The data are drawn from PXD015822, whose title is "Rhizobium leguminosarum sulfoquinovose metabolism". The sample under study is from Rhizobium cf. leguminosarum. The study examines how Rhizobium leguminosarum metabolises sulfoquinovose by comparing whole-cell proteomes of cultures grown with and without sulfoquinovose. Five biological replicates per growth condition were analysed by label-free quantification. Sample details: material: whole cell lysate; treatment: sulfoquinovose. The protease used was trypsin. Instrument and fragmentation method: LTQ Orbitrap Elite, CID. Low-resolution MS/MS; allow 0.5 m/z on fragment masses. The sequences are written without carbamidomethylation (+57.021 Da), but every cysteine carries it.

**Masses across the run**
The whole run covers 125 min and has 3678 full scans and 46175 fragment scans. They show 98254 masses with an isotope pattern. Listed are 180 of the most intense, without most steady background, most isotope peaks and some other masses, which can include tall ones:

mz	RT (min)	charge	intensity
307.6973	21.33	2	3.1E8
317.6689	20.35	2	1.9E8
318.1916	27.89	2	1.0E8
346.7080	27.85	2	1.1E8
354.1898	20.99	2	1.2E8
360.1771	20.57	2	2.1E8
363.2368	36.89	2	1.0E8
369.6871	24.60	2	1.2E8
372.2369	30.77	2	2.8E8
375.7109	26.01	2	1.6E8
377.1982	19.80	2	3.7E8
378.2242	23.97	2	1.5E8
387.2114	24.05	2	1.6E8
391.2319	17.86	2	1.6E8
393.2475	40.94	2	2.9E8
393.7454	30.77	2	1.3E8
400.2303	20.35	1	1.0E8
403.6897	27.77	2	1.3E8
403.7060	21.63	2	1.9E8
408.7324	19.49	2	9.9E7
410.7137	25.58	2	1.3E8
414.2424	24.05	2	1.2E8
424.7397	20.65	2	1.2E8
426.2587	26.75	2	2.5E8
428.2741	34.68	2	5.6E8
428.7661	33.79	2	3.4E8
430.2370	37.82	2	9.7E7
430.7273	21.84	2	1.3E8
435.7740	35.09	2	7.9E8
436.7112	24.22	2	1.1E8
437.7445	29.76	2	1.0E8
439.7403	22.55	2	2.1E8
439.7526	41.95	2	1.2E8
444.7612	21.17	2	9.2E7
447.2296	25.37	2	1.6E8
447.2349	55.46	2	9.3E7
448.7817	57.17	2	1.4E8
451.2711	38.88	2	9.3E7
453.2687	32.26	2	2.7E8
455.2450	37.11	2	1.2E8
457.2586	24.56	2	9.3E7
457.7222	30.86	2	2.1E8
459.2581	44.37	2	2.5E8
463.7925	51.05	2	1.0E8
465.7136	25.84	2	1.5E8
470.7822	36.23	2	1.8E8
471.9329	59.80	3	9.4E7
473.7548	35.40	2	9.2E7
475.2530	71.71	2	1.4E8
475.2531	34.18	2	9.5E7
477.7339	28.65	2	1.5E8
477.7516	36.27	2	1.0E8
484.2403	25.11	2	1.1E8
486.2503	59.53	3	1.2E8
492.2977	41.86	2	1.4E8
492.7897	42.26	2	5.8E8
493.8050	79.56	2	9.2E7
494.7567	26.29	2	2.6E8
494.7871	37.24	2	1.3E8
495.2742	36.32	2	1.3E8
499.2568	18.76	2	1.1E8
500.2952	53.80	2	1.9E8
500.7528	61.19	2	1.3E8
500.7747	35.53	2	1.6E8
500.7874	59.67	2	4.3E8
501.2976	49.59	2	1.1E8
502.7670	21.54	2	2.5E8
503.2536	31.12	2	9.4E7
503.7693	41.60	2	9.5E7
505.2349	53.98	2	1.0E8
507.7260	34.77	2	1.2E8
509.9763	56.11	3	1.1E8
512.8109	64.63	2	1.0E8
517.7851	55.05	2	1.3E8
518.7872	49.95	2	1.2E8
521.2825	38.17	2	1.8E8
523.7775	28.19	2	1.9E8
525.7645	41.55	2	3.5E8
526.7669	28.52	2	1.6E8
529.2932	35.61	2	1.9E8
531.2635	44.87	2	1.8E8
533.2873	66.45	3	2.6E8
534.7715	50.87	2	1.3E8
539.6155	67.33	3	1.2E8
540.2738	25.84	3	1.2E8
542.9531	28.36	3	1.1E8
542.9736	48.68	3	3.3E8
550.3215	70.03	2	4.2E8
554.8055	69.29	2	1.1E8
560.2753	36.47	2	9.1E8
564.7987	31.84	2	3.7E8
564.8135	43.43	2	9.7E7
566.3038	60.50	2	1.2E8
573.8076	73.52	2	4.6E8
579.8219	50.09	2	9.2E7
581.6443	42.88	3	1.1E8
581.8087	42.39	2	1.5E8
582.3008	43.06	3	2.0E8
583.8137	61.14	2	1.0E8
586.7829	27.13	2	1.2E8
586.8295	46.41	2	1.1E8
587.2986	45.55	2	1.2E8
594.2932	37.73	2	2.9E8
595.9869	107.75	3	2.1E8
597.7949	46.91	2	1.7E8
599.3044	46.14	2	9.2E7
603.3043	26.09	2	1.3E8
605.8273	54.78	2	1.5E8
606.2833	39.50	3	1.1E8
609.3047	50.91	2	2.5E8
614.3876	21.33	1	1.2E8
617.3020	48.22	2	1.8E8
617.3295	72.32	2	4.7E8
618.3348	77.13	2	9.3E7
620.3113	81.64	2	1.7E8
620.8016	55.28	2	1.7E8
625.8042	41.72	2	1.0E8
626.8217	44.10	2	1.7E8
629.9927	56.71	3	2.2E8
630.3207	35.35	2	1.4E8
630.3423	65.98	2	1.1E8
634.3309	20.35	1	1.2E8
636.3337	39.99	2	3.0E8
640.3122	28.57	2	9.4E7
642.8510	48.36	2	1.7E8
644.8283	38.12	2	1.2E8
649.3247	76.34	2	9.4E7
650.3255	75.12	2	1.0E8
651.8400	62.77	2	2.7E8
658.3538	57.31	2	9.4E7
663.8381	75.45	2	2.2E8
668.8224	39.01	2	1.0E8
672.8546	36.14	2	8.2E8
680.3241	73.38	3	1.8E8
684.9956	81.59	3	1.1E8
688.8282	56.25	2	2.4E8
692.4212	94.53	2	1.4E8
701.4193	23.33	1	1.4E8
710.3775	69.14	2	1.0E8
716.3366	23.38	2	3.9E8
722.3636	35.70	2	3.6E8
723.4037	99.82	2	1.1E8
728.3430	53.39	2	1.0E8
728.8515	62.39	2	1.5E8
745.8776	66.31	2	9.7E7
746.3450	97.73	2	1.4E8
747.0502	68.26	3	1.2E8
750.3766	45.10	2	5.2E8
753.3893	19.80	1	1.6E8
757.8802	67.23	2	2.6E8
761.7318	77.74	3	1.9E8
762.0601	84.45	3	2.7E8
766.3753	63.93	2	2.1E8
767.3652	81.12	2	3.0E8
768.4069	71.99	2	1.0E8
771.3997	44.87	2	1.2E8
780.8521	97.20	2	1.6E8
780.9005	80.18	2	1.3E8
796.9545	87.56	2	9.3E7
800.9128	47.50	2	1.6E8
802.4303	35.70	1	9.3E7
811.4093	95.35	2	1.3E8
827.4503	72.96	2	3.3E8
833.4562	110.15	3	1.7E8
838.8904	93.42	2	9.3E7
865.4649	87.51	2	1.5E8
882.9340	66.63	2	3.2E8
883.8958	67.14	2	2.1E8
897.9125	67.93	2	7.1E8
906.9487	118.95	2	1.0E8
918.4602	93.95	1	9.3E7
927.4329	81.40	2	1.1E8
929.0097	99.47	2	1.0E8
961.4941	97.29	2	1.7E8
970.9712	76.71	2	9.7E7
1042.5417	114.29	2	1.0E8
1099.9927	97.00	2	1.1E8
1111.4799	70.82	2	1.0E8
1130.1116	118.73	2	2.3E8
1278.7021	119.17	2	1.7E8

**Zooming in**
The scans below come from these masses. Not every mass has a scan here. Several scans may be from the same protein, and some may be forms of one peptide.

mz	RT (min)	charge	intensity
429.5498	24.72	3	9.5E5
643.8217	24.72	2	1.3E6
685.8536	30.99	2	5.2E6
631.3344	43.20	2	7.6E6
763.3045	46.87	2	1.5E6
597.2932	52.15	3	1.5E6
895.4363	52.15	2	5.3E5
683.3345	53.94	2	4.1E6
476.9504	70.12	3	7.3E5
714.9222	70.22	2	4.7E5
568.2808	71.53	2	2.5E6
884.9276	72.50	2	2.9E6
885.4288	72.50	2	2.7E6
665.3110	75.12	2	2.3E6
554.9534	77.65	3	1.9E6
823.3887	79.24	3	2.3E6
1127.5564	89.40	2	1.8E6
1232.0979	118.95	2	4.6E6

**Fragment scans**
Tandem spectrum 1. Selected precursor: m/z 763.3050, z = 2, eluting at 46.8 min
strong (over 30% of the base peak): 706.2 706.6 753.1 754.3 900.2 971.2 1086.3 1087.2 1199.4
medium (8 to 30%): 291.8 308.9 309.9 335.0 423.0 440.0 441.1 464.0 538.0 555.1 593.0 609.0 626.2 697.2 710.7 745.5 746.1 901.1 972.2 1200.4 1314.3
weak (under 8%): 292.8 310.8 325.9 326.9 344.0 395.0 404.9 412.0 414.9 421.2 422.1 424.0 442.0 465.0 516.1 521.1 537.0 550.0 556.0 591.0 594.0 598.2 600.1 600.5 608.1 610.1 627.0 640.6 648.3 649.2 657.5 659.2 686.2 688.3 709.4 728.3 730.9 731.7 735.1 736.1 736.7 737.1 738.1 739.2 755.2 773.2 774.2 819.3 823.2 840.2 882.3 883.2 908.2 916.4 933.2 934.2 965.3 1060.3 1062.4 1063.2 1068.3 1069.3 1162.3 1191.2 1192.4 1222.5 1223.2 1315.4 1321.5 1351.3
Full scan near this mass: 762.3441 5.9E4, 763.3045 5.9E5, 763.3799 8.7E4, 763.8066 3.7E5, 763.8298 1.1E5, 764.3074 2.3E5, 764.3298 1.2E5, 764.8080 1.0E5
Assigned peaks:
- 335.0: y2 +CR
- 464.0: y3 +E
- 593.0: y4 +E
- 753.1: y5 +C
- 900.2: y6 +F
- 971.2: y7 +A
- 1086.3: y8 +D
- 1199.4: y9 +I
- 1314.3: y10 +D
- 706.2: y11++ +P
- 326.9: b3 +NPD
- 440.0: b4 +I
- 555.1: b5 +D
- 626.2: b6 +A
- 773.2: b7 +F
- 933.2: b8 +C
- 1062.4: b9 +E
- 1351.3: b11 +EC
- 735.1: y5-H2O
- 1068.3: y8-H2O
- 697.2: y11-H2O++
- 308.9: b3-H2O
- 422.1: b4-H2O
- 423.0: b4-NH3
- 537.0: b5-H2O
- 538.0: b5-NH3
- 608.1: b6-H2O
- 609.0: b6-NH3
- 412.0: a4
- 598.2: a6
- 424.0: b4-NH3 iso1
- 465.0: y3 iso1
- 556.0: b5 iso1
- 594.0: y4 iso1
- 610.1: b6-NH3 iso1
- 627.0: b6 iso1
- 774.2: b7 iso1
- 901.1: y6 iso1
- 934.2: b8 iso1
- 972.2: y7 iso1
- 1063.2: b9 iso1
- 1087.2: y8 iso1
- 1200.4: y9 iso1
- 1315.4: y10 iso1
Top candidate: NPDIDAFCEECR
Posterior probability: 0.99

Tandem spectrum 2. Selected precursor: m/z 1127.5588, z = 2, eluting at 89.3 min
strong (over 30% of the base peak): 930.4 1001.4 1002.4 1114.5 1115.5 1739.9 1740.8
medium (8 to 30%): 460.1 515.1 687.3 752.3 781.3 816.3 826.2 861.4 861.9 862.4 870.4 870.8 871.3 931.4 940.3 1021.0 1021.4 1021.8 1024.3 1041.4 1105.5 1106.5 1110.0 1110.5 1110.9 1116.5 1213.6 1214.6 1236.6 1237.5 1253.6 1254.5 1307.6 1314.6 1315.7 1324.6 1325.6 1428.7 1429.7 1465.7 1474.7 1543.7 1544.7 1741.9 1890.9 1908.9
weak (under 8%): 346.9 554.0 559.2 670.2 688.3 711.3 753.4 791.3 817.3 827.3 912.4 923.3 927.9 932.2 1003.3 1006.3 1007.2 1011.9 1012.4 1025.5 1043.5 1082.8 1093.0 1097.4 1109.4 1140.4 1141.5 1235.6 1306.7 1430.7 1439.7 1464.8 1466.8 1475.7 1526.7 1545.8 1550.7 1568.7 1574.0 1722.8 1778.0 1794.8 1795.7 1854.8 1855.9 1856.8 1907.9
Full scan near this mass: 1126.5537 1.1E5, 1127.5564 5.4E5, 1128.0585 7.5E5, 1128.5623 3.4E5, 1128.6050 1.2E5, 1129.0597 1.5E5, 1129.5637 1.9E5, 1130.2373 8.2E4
Assigned peaks:
- 460.1: y4
- 559.2: y5 +V
- 687.3: y6 +Q
- 816.3: y7 +E
- 930.4: y8 +N
- 1001.4: y9 +A
- 1114.5: y10 +L
- 1213.6: y11 +V
- 1314.6: y12 +T
- 1428.7: y13 +N
- 1543.7: y14 +D
- 1739.9: y16 +PV
- 870.8: y16++
- 1854.8: y17 +D
- 927.9: y17++
- 1021.0: y18++ +W
- 515.1: b4
- 711.3: b6 +PV
- 826.2: b7 +D
- 940.3: b8 +N
- 1041.4: b9 +T
- 1140.4: b10 +V
- 1253.6: b11 +L
- 1324.6: b12 +A
- 1794.8: b16
- 1907.9: b17 +I
- 670.2: y6-NH3
- 1526.7: y14-NH3
- 1722.8: y16-NH3
- 861.4: y16-H2O++
- 923.3: b8-NH3
- 1024.3: b9-NH3
- 1235.6: b11-H2O
- 1236.6: b11-NH3
- 1306.7: b12-H2O
- 1307.6: b12-NH3
- 1550.7: b14-NH3
- 1890.9: b17-NH3
- 688.3: y6 iso1
- 817.3: y7 iso1
- 827.3: b7 iso1
- 931.4: y8 iso1
- 1002.4: y9 iso1
- 1025.5: b9-NH3 iso1
- 1115.5: y10 iso1
- 1141.5: b10 iso1
- 1214.6: y11 iso1
- 1315.7: y12 iso1
- 1325.6: b12 iso1
- 1429.7: y13 iso1
- 1544.7: y14 iso1
- 1740.8: y16 iso1
- 1795.7: b16 iso1
- 1855.9: y17 iso1
Top candidate: VNWDPVDNTVLANEQVIDGR
Posterior probability: 0.99

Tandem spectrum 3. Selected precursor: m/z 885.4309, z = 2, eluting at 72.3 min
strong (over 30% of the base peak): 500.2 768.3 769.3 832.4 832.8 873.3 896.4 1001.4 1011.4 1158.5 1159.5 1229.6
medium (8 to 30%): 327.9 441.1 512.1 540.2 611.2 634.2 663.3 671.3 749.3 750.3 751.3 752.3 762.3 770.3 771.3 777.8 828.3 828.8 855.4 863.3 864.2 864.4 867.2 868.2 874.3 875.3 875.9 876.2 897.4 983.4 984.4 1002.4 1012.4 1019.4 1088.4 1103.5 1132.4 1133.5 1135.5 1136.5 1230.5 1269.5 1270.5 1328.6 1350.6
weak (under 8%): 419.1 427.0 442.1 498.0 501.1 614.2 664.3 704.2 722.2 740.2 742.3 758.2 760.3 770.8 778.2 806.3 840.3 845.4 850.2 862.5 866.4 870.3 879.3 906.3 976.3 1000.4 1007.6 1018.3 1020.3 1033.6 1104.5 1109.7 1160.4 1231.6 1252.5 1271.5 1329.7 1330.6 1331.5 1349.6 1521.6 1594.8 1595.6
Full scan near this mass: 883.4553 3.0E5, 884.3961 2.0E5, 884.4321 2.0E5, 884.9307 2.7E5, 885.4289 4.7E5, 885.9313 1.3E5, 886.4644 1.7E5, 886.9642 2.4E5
Assigned peaks:
- 500.2: y4
- 614.2: y5 +N
- 671.3: y6 +G
- 768.3: y7 +P
- 896.4: y8 +Q
- 1011.4: y9 +D
- 1158.5: y10 +F
- 1229.6: y11 +A
- 1328.6: y12 +V
- 722.2: y13++ +D
- 828.3: y15++ +PD
- 441.1: b4
- 540.2: b5 +V
- 611.2: b6 +A
- 758.2: b7 +F
- 873.3: b8 +D
- 1001.4: b9 +Q
- 1269.5: b12 +PGN
- 1594.8: b15 +PLD
- 750.3: y7-H2O
- 879.3: y8-NH3
- 740.2: b7-H2O
- 855.4: b8-H2O
- 983.4: b9-H2O
- 984.4: b9-NH3
- 1252.5: b12-NH3
- 1349.6: b13-NH3
- 512.1: a5
- 845.4: a8
- 875.9: prec-H2O++
- 501.1: y4 iso1
- 769.3: y7 iso1
- 874.3: b8 iso1
- 897.4: y8 iso1
- 1002.4: b9 iso1
- 1012.4: y9 iso1
- 1159.5: y10 iso1
- 1230.5: y11 iso1
- 1270.5: b12 iso1
- 1329.7: y12 iso1
- 1595.6: b15 iso1
Top candidate: LPDDVAFDQPGNPLDR selected as M+1
Posterior probability: 0.99

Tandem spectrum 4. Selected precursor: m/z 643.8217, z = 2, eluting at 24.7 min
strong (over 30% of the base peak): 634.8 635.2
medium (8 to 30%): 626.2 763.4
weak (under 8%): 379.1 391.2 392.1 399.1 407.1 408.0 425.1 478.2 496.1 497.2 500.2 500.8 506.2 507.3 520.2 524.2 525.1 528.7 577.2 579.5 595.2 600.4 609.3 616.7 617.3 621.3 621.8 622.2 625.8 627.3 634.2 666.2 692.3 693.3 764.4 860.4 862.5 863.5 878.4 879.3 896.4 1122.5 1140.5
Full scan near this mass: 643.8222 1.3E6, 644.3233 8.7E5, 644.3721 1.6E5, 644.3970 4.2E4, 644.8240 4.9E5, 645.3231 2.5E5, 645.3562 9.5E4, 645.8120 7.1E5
Assigned peaks:
- 391.2: y3 +PFK
- 621.3: y5 +TE
- 692.3: y6 +A
- 763.4: y7 +A
- 862.5: y8 +V
- 500.2: y9++ +H
- 528.7: y10++ +G
- 579.5: y11++ +T
- 524.2: b5
- 595.2: b6 +A
- 896.4: b9 +ATE
- 407.1: b4-H2O
- 506.2: b5-H2O
- 577.2: b6-H2O
- 878.4: b9-H2O
- 634.8: prec-H2O++
- 392.1: y3 iso1
- 408.0: b4-H2O iso1
- 507.3: b5-H2O iso1
- 525.1: b5 iso1
- 693.3: y6 iso1
- 764.4: y7 iso1
- 863.5: y8 iso1
- 879.3: b9-H2O iso1
Top candidate: ETGHVAATEPFK
Posterior probability: 0.99

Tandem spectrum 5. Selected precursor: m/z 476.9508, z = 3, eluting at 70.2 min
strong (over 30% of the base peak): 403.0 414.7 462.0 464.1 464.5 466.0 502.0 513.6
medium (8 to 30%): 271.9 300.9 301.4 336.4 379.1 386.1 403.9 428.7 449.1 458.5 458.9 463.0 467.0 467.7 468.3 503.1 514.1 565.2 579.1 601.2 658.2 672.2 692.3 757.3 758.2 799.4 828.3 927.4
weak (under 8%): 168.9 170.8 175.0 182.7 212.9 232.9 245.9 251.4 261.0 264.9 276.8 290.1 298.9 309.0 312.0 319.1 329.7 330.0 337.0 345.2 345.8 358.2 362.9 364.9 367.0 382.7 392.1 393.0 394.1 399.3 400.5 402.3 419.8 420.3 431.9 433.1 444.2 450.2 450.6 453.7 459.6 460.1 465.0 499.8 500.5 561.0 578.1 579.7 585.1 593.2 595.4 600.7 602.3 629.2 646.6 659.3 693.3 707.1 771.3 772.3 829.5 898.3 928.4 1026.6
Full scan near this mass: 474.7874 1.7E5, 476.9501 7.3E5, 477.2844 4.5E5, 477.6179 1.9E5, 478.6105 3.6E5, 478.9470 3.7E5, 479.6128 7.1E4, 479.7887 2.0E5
Assigned peaks:
- 175.0: y1 +R
- 271.9: y2 +P
- 403.0: y3 +M
- 502.0: y4 +V
- 601.2: y5 +V
- 300.9: y5++
- 672.2: y6 +A
- 336.4: y6++
- 771.3: y7 +V
- 386.1: y7++
- 462.0: b4
- 658.2: b6 +PV
- 757.3: b7 +V
- 379.1: b7++
- 828.3: b8 +A
- 414.7: b8++
- 927.4: b9 +V
- 464.1: b9++
- 513.6: b10++ +V
- 579.1: b11++ +M
- 403.9: y3 iso1
- 463.0: b4 iso1
- 503.1: y4 iso1
- 602.3: y5 iso1
- 659.3: b6 iso1
- 758.2: b7 iso1
- 829.5: b8 iso1
- 928.4: b9 iso1
Top candidate: KYGLPVVAVVMPR
Posterior probability: 0.99

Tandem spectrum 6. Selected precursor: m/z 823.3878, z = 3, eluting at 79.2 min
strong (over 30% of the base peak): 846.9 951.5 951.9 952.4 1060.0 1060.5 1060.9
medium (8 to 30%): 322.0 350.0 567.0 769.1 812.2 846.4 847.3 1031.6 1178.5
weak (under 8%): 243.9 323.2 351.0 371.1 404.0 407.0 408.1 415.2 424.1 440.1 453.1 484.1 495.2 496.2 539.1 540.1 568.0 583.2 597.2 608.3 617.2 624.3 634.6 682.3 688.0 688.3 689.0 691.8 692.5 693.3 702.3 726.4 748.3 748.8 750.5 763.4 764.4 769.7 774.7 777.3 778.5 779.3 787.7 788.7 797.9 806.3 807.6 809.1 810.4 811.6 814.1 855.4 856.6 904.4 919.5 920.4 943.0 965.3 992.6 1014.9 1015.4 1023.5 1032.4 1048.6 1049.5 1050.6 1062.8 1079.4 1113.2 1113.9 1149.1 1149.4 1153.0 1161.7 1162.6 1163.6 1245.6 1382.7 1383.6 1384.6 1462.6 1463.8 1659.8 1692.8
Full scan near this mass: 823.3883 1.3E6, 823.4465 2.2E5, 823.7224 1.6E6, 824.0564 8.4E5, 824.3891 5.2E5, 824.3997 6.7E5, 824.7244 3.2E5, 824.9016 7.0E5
Assigned peaks:
- 440.1: y4
- 855.4: y8
- 691.8: y12++
- 748.3: y13++ +I
- 797.9: y14++ +V
- 846.9: y15++ +P
- 951.9: y17++ +PI
- 1031.6: y18++ +C
- 1060.5: y19++ +G
- 769.1: y20+++ +W
- 350.0: b2 +YW
- 407.0: b3 +G
- 567.0: b4 +C
- 777.3: b6 +PI
- 1383.6: b11
- 965.3: b16++
- 1014.9: b17++ +V
- 322.0: a2
- 351.0: b2 iso1
- 568.0: b4 iso1
- 1384.6: b11 iso1
Top candidate: YWGCPIPVIHCDDCGVVPVPK
Posterior probability: 0.99

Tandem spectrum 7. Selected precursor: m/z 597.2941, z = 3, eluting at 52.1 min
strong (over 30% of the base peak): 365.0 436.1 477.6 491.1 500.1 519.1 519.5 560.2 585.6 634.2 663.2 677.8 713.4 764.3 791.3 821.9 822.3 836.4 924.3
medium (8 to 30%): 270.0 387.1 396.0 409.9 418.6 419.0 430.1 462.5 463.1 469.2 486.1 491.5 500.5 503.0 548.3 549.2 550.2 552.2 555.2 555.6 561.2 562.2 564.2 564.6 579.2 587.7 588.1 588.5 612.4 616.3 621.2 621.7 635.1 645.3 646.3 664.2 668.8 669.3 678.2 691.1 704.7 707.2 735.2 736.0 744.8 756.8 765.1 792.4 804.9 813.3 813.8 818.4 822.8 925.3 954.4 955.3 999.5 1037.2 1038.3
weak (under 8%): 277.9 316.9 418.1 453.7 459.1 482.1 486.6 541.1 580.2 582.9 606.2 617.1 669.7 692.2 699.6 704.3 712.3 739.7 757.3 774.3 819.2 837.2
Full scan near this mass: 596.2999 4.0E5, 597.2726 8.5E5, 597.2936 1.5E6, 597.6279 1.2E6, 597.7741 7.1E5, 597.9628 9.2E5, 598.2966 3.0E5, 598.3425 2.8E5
Assigned peaks:
- 365.0: y3 +SMK
- 436.1: y4 +A
- 663.2: y6 +NI
- 791.3: y7 +Q
- 954.4: y8 +Y
- 477.6: y8++
- 735.2: b7
- 836.4: b8 +T
- 418.6: b8++
- 500.1: b9++ +Y
- 564.2: b10++ +Q
- 677.8: b12++ +NI
- 713.4: b13++ +A
- 756.8: b14++ +S
- 822.3: b15++ +M
- 774.3: y7-NH3
- 739.7: y13-H2O++
- 491.1: b9-H2O++
- 704.3: b13-H2O++
- 549.2: y5 or b6
- 621.2: y10++ or b11++
- 664.2: y6 iso1
- 736.0: b7 iso1
- 792.4: y7 iso1
- 837.2: b8 iso1
- 955.3: y8 iso1
Top candidate: GVHPASWTYQNIASMK
Posterior probability: 0.99

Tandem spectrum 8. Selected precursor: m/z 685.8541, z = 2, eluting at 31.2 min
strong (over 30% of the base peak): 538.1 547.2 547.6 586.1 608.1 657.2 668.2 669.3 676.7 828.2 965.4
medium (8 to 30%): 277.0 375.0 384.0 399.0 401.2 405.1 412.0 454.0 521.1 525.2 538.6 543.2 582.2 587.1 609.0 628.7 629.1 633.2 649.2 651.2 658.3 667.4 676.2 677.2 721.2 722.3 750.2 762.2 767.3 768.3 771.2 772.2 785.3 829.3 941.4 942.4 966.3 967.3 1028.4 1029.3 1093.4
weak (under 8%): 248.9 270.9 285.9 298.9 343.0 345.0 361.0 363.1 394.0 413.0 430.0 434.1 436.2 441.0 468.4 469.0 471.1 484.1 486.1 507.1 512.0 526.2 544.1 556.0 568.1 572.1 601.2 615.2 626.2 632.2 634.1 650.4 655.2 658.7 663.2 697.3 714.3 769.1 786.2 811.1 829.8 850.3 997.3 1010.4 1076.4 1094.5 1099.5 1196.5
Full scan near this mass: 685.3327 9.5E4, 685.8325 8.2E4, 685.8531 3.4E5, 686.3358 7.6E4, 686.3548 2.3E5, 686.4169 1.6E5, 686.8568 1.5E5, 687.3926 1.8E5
Assigned peaks:
- 361.0: y3 +GER
- 586.1: y5 +PQ
- 657.2: y6 +A
- 771.2: y7 +N
- 828.2: y8 +G
- 941.4: y9 +L
- 1028.4: y10 +S
- 1099.5: y11 +A
- 430.0: b5
- 543.2: b6 +L
- 714.3: b8 +GN
- 785.3: b9 +A
- 1196.5: b13
- 285.9: y2-H2O
- 568.1: y5-H2O
- 525.2: b6-H2O
- 582.2: b7-H2O
- 697.3: b8-NH3
- 767.3: b9-H2O
- 768.3: b9-NH3
- 676.7: prec-H2O++
- 544.1: b6 iso1
- 587.1: y5 iso1
- 658.3: y6 iso1
- 769.1: b9-NH3 iso1
- 786.2: b9 iso1
- 829.3: y8 iso1
- 942.4: y9 iso1
- 1029.3: y10 iso1
Top candidate: LSAASLGNAPQGER
Posterior probability: 0.99

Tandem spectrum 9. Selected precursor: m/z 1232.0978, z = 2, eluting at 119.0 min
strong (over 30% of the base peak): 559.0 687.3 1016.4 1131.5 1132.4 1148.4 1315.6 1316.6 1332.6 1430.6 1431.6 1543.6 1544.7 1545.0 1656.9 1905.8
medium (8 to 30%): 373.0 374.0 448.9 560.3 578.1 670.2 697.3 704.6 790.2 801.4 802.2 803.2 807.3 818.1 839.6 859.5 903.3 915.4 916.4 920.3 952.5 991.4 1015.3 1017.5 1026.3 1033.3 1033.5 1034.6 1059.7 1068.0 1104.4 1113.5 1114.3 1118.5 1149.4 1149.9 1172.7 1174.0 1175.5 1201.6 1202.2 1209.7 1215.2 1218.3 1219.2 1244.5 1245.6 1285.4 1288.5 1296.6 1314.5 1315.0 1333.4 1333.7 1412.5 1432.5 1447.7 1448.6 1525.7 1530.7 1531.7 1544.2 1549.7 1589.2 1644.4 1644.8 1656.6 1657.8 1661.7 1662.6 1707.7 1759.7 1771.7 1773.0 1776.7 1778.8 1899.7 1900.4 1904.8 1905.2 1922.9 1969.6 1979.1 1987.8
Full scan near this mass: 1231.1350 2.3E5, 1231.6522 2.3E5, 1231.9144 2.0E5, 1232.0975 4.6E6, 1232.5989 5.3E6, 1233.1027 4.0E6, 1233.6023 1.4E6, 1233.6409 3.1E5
Assigned peaks:
- 373.0: y3 +PEK
- 687.3: y5 +QW
- 802.2: y6 +D
- 915.4: y7 +L
- 1016.4: y8 +T
- 1131.5: y9 +D
- 1244.5: y10 +L
- 1315.6: y11 +A
- 1430.6: y12 +D
- 1543.6: y13 +L
- 1656.9: y14 +L
- 1771.7: y15 +D
- 1899.7: y16 +Q
- 1175.5: y20++
- 807.3: b7
- 920.3: b8 +L
- 1033.5: b9 +L
- 1148.4: b10 +D
- 1332.6: b12 +AL
- 1447.7: b13 +D
- 1661.7: b15 +TL
- 1776.7: b16 +D
- 1904.8: b17 +Q
- 1113.5: y9-H2O
- 1525.7: y13-H2O
- 790.2: b7-NH3
- 903.3: b8-NH3
- 1201.6: b11-H2O
- 1314.5: b12-H2O
- 1530.7: b14-H2O
- 1644.8: b15-NH3
- 1759.7: b16-NH3
- 803.2: y6 iso1
- 916.4: y7 iso1
- 1017.5: y8 iso1
- 1034.6: b9 iso1
- 1132.4: y9 iso1
- 1149.4: b10 iso1
- 1245.6: y10 iso1
- 1316.6: y11 iso1
- 1333.4: b12 iso1
- 1431.6: y12 iso1
- 1531.7: b14-H2O iso1
- 1657.8: y14 iso1
Top candidate: ITDFSQDLLDALDTLDQWPEK
Posterior probability: 0.99

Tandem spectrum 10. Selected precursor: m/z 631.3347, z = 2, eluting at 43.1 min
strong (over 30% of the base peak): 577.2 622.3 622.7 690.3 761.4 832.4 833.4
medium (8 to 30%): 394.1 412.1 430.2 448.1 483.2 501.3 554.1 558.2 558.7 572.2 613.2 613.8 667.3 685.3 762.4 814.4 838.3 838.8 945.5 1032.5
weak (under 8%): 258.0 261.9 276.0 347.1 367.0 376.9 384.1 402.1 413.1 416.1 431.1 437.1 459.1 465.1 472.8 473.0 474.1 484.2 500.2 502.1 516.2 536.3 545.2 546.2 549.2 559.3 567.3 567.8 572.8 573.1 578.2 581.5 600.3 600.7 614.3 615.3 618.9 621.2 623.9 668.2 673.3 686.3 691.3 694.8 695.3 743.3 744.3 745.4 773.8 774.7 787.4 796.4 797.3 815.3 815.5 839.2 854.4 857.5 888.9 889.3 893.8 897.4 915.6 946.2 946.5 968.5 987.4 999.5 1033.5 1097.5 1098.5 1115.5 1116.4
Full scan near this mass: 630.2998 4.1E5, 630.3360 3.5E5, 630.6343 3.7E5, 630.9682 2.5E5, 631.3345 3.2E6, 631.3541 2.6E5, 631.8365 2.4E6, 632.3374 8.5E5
Assigned peaks:
- 276.0: y2 +EK
- 347.1: y3 +A
- 448.1: y4 +T
- 577.2: y5 +E
- 690.3: y6 +L
- 761.4: y7 +A
- 832.4: y8 +A
- 945.5: y9 +L
- 1032.5: y10 +S
- 430.2: b5
- 501.3: b6 +A
- 572.2: b7 +A
- 685.3: b8 +L
- 814.4: b9 +E
- 673.3: y6-NH3
- 743.3: y7-H2O
- 744.3: y7-NH3
- 558.2: y11-H2O++
- 412.1: b5-H2O
- 483.2: b6-H2O
- 667.3: b8-H2O
- 796.4: b9-H2O
- 897.4: b10-H2O
- 968.5: b11-H2O
- 1097.5: b12-H2O
- 622.3: prec-H2O++
- 413.1: b5-H2O iso1
- 502.1: b6 iso1
- 578.2: y5 iso1
- 668.2: b8-H2O iso1
- 686.3: b8 iso1
- 691.3: y6 iso1
- 745.4: y7-NH3 iso1
- 762.4: y7 iso1
- 797.3: b9-H2O iso1
- 833.4: y8 iso1
- 1033.5: y10 iso1
- 1098.5: b12-H2O iso1
Top candidate: AGTSLAALETAEK
Posterior probability: 0.99

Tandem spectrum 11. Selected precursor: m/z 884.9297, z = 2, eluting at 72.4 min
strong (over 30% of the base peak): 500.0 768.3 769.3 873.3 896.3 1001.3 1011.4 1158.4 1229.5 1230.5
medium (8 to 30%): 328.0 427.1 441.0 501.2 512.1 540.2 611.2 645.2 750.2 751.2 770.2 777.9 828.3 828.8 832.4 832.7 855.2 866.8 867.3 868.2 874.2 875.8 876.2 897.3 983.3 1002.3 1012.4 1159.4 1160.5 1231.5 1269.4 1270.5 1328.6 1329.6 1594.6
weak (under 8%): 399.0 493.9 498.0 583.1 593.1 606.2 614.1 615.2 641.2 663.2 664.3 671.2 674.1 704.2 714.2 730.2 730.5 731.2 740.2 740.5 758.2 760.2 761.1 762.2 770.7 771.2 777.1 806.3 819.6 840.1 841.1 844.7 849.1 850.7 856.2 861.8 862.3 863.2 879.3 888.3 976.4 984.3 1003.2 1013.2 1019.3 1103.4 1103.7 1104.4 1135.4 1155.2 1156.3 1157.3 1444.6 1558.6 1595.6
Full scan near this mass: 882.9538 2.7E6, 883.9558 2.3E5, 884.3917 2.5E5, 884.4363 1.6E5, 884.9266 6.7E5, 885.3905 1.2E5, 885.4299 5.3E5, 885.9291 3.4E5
Assigned peaks:
- 500.0: y4
- 614.1: y5 +N
- 671.2: y6 +G
- 768.3: y7 +P
- 896.3: y8 +Q
- 1011.4: y9 +D
- 1158.4: y10 +F
- 1229.5: y11 +A
- 1328.6: y12 +V
- 1558.6: y14 +DD
- 828.3: y15++ +P
- 441.0: b4
- 540.2: b5 +V
- 611.2: b6 +A
- 758.2: b7 +F
- 873.3: b8 +D
- 1001.3: b9 +Q
- 1269.4: b12 +PGN
- 1594.6: b15 +PLD
- 750.2: y7-H2O
- 879.3: y8-NH3
- 593.1: b6-H2O
- 740.2: b7-H2O
- 855.2: b8-H2O
- 983.3: b9-H2O
- 512.1: a5
- 583.1: a6
- 730.2: a7
- 875.8: prec-H2O++
- 501.2: y4 iso1
- 769.3: y7 iso1
- 856.2: b8-H2O iso1
- 874.2: b8 iso1
- 897.3: y8 iso1
- 1002.3: b9 iso1
- 1012.4: y9 iso1
- 1159.4: y10 iso1
- 1230.5: y11 iso1
- 1270.5: b12 iso1
- 1329.6: y12 iso1
- 1595.6: b15 iso1
Top candidate: LPDDVAFDQPGNPLDR
Posterior probability: 0.99

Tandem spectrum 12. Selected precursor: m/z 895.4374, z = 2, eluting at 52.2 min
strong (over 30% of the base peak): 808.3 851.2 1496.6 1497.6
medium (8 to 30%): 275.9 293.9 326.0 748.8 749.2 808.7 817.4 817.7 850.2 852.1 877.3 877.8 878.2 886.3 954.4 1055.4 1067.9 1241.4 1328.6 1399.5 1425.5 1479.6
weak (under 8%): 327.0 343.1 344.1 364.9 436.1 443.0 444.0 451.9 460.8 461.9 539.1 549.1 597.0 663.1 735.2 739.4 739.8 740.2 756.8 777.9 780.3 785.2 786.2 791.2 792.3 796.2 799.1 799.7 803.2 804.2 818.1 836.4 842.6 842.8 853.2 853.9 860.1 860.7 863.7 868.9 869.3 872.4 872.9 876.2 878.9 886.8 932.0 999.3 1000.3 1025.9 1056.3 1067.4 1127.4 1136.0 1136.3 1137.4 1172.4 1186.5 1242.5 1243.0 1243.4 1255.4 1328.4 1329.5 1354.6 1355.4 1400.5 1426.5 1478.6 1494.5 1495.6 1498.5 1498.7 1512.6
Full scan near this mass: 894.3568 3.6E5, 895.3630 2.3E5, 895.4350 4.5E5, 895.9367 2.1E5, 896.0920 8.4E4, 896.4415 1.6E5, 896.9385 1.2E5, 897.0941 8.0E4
Same neutral mass as scan 7, at another charge and at about the same time. Shared peaks include scan 7's b7, b8, y3, y4, y6, y7 and y8.
Assigned peaks:
- 364.9: y3 +SMK
- 436.1: y4 +A
- 663.1: y6 +NI
- 791.2: y7 +Q
- 954.4: y8 +Y
- 1055.4: y9 +T
- 1328.6: y11 +SW
- 1399.5: y12 +A
- 1496.6: y13 +P
- 748.8: y13++
- 817.4: y14++ +H
- 293.9: b3 +GVH
- 735.2: b7
- 836.4: b8 +T
- 999.3: b9 +Y
- 1127.4: b10 +Q
- 1354.6: b12 +NI
- 1425.5: b13 +A
- 1512.6: b14 +S
- 1478.6: y13-H2O
- 1479.6: y13-NH3
- 275.9: b3-H2O
- 444.0: b5-H2O
- 1494.5: b14-H2O
- 808.3: y14-H2O++ or a8
- 1241.4: y10 or b11
- 886.3: prec-H2O++
- 1056.3: y9 iso1
- 1329.5: y11 iso1
- 1355.4: b12 iso1
- 1400.5: y12 iso1
- 1426.5: b13 iso1
- 1497.6: y13 iso1
Top candidate: GVHPASWTYQNIASMK
Posterior probability: 0.99

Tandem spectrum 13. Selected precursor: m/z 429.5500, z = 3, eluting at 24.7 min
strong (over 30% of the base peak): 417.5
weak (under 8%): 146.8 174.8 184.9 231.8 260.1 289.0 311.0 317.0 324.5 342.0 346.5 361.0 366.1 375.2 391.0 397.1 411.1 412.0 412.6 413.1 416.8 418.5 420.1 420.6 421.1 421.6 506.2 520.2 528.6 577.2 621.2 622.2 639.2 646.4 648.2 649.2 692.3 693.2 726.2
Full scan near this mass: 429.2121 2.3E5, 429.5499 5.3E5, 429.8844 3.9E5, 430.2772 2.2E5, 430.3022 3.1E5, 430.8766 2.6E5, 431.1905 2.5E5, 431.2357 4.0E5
Same neutral mass as scan 4, in a different charge state and at about the same time. Shared peaks include scan 4's y3, y5 and y6.
Assigned peaks:
- 391.0: y3 +PFK
- 621.2: y5 +TE
- 311.0: y5++
- 692.3: y6 +A
- 506.2: b5-H2O
- 577.2: b6-H2O
- 289.0: b6-H2O++
- 648.2: b7-H2O
- 375.2: b8-H2O++
- 397.1: a4
- 622.2: y5 iso1
- 649.2: b7-H2O iso1
- 693.2: y6 iso1
Top candidate: ETGHVAATEPFK
Posterior probability: 0.99

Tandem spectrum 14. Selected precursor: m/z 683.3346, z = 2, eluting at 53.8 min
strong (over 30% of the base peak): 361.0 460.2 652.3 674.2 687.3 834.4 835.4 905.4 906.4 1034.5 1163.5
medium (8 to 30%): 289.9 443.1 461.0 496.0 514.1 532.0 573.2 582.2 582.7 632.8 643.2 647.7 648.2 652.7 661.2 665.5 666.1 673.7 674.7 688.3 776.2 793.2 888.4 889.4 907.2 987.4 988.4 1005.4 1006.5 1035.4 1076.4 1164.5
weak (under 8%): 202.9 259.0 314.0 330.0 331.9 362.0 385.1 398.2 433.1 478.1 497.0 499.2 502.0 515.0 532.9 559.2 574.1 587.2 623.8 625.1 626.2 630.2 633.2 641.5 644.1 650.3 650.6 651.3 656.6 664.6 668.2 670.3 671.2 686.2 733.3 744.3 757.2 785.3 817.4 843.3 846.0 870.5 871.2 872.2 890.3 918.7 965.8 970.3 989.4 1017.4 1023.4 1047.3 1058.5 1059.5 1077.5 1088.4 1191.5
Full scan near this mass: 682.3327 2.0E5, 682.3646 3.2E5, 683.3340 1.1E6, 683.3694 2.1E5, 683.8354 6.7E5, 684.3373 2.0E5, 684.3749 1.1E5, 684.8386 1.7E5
Assigned peaks:
- 289.9: y2 +DR
- 361.0: y3 +A
- 460.2: y4 +V
- 573.2: y5 +I
- 687.3: y6 +N
- 834.4: y7 +F
- 905.4: y8 +A
- 1034.5: y9 +E
- 1163.5: y10 +E
- 582.2: y10++
- 632.8: y11++ +T
- 532.0: b5
- 793.2: b7 +FN
- 906.4: b8 +I
- 1005.4: b9 +V
- 1076.4: b10 +A
- 1191.5: b11 +D
- 670.3: y6-NH3
- 817.4: y7-NH3
- 1017.4: y9-NH3
- 314.0: b3-H2O
- 514.1: b5-H2O
- 661.2: b6-H2O
- 776.2: b7-NH3
- 889.4: b8-NH3
- 987.4: b9-H2O
- 988.4: b9-NH3
- 1058.5: b10-H2O
- 1059.5: b10-NH3
- 433.1: a4
- 443.1: b4-H2O or y4-NH3
- 888.4: b8-H2O or y8-NH3
- 674.2: prec-H2O++
- 362.0: y3 iso1
- 515.0: b5-H2O iso1
- 532.9: b5 iso1
- 574.1: y5 iso1
- 688.3: y6 iso1
- 835.4: y7 iso1
- 890.3: b8-NH3 iso1
- 907.2: b8 iso1
- 989.4: b9-NH3 iso1
- 1006.5: b9 iso1
- 1035.4: y9 iso1
- 1077.5: b10 iso1
- 1164.5: y10 iso1
Top candidate: TTEEAFNIVADR
Posterior probability: 0.99

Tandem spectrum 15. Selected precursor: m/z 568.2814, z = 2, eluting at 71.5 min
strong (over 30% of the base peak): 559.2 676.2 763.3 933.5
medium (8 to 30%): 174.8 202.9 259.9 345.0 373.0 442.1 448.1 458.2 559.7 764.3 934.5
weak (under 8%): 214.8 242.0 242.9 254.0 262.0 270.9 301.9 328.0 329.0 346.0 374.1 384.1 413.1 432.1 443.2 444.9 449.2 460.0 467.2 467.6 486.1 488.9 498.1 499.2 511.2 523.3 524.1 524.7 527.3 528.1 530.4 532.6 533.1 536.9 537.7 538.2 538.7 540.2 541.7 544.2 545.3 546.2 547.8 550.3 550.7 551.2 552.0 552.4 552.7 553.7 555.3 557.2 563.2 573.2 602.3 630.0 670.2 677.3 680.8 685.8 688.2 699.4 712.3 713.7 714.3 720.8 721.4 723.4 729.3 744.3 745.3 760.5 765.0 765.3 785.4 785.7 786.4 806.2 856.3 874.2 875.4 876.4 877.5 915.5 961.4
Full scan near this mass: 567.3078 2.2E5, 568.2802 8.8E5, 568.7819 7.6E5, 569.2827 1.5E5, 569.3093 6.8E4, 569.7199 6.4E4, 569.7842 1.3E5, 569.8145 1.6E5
Assigned peaks:
- 262.0: y2 +SR
- 448.1: y3 +W
- 563.2: y4 +D
- 676.2: y5 +L
- 763.3: y6 +S
- 876.4: y7 +L
- 933.5: y8 +G
- 202.9: b2 +AM
- 259.9: b3 +G
- 373.0: b4 +L
- 460.0: b5 +S
- 573.2: b6 +L
- 688.2: b7 +D
- 874.2: b8 +W
- 961.4: b9 +S
- 745.3: y6-H2O
- 458.2: y8-H2O++
- 242.0: b3-H2O
- 442.1: b5-H2O
- 555.3: b6-H2O
- 670.2: b7-H2O
- 856.3: b8-H2O
- 345.0: a4
- 174.8: y1 or a2
- 559.2: prec-H2O++
- 374.1: b4 iso1
- 443.2: b5-H2O iso1
- 449.2: y3 iso1
- 677.3: y5 iso1
- 764.3: y6 iso1
- 875.4: b8 iso1
- 877.5: y7 iso1
- 934.5: y8 iso1
Top candidate: AMGLSLDWSR
Posterior probability: 0.99

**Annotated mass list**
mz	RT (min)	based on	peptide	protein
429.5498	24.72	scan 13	ETGHVAATEPFK	leuS
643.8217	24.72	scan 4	ETGHVAATEPFK	leuS
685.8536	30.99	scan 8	LSAASLGNAPQGER	leuS
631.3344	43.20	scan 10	AGTSLAALETAEK	leuS
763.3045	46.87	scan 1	NPDIDAFCEECR	leuS
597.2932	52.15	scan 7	GVHPASWTYQNIASMK	leuS
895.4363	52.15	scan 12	GVHPASWTYQNIASMK	leuS
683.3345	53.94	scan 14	TTEEAFNIVADR	leuS
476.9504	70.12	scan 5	KYGLPVVAVVMPR	leuS
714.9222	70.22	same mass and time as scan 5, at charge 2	KYGLPVVAVVMPR	leuS
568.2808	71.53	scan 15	AMGLSLDWSR	leuS
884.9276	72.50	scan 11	LPDDVAFDQPGNPLDR	leuS
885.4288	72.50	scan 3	LPDDVAFDQPGNPLDR selected as M+1	leuS
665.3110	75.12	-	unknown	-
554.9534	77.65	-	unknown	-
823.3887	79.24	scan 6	YWGCPIPVIHCDDCGVVPVPK	leuS
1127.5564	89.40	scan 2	VNWDPVDNTVLANEQVIDGR	leuS
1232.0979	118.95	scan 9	ITDFSQDLLDALDTLDQWPEK	leuS

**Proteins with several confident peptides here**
- Scans 1, 2, 3, 4, 5, 6, 7, 8, 9, 10, 11, 12, 13, 14 and 15: 12 peptides of Leucine--tRNA ligase (leuS, A0A7Y2R1U6, Rhizobium laguerreae). These scans cover residues 95-110, 115-124, 157-176, 196-216, 281-292, 294-306, 358-370, 400-425, 441-461, 468-483 and 565-576 of its 876 residues.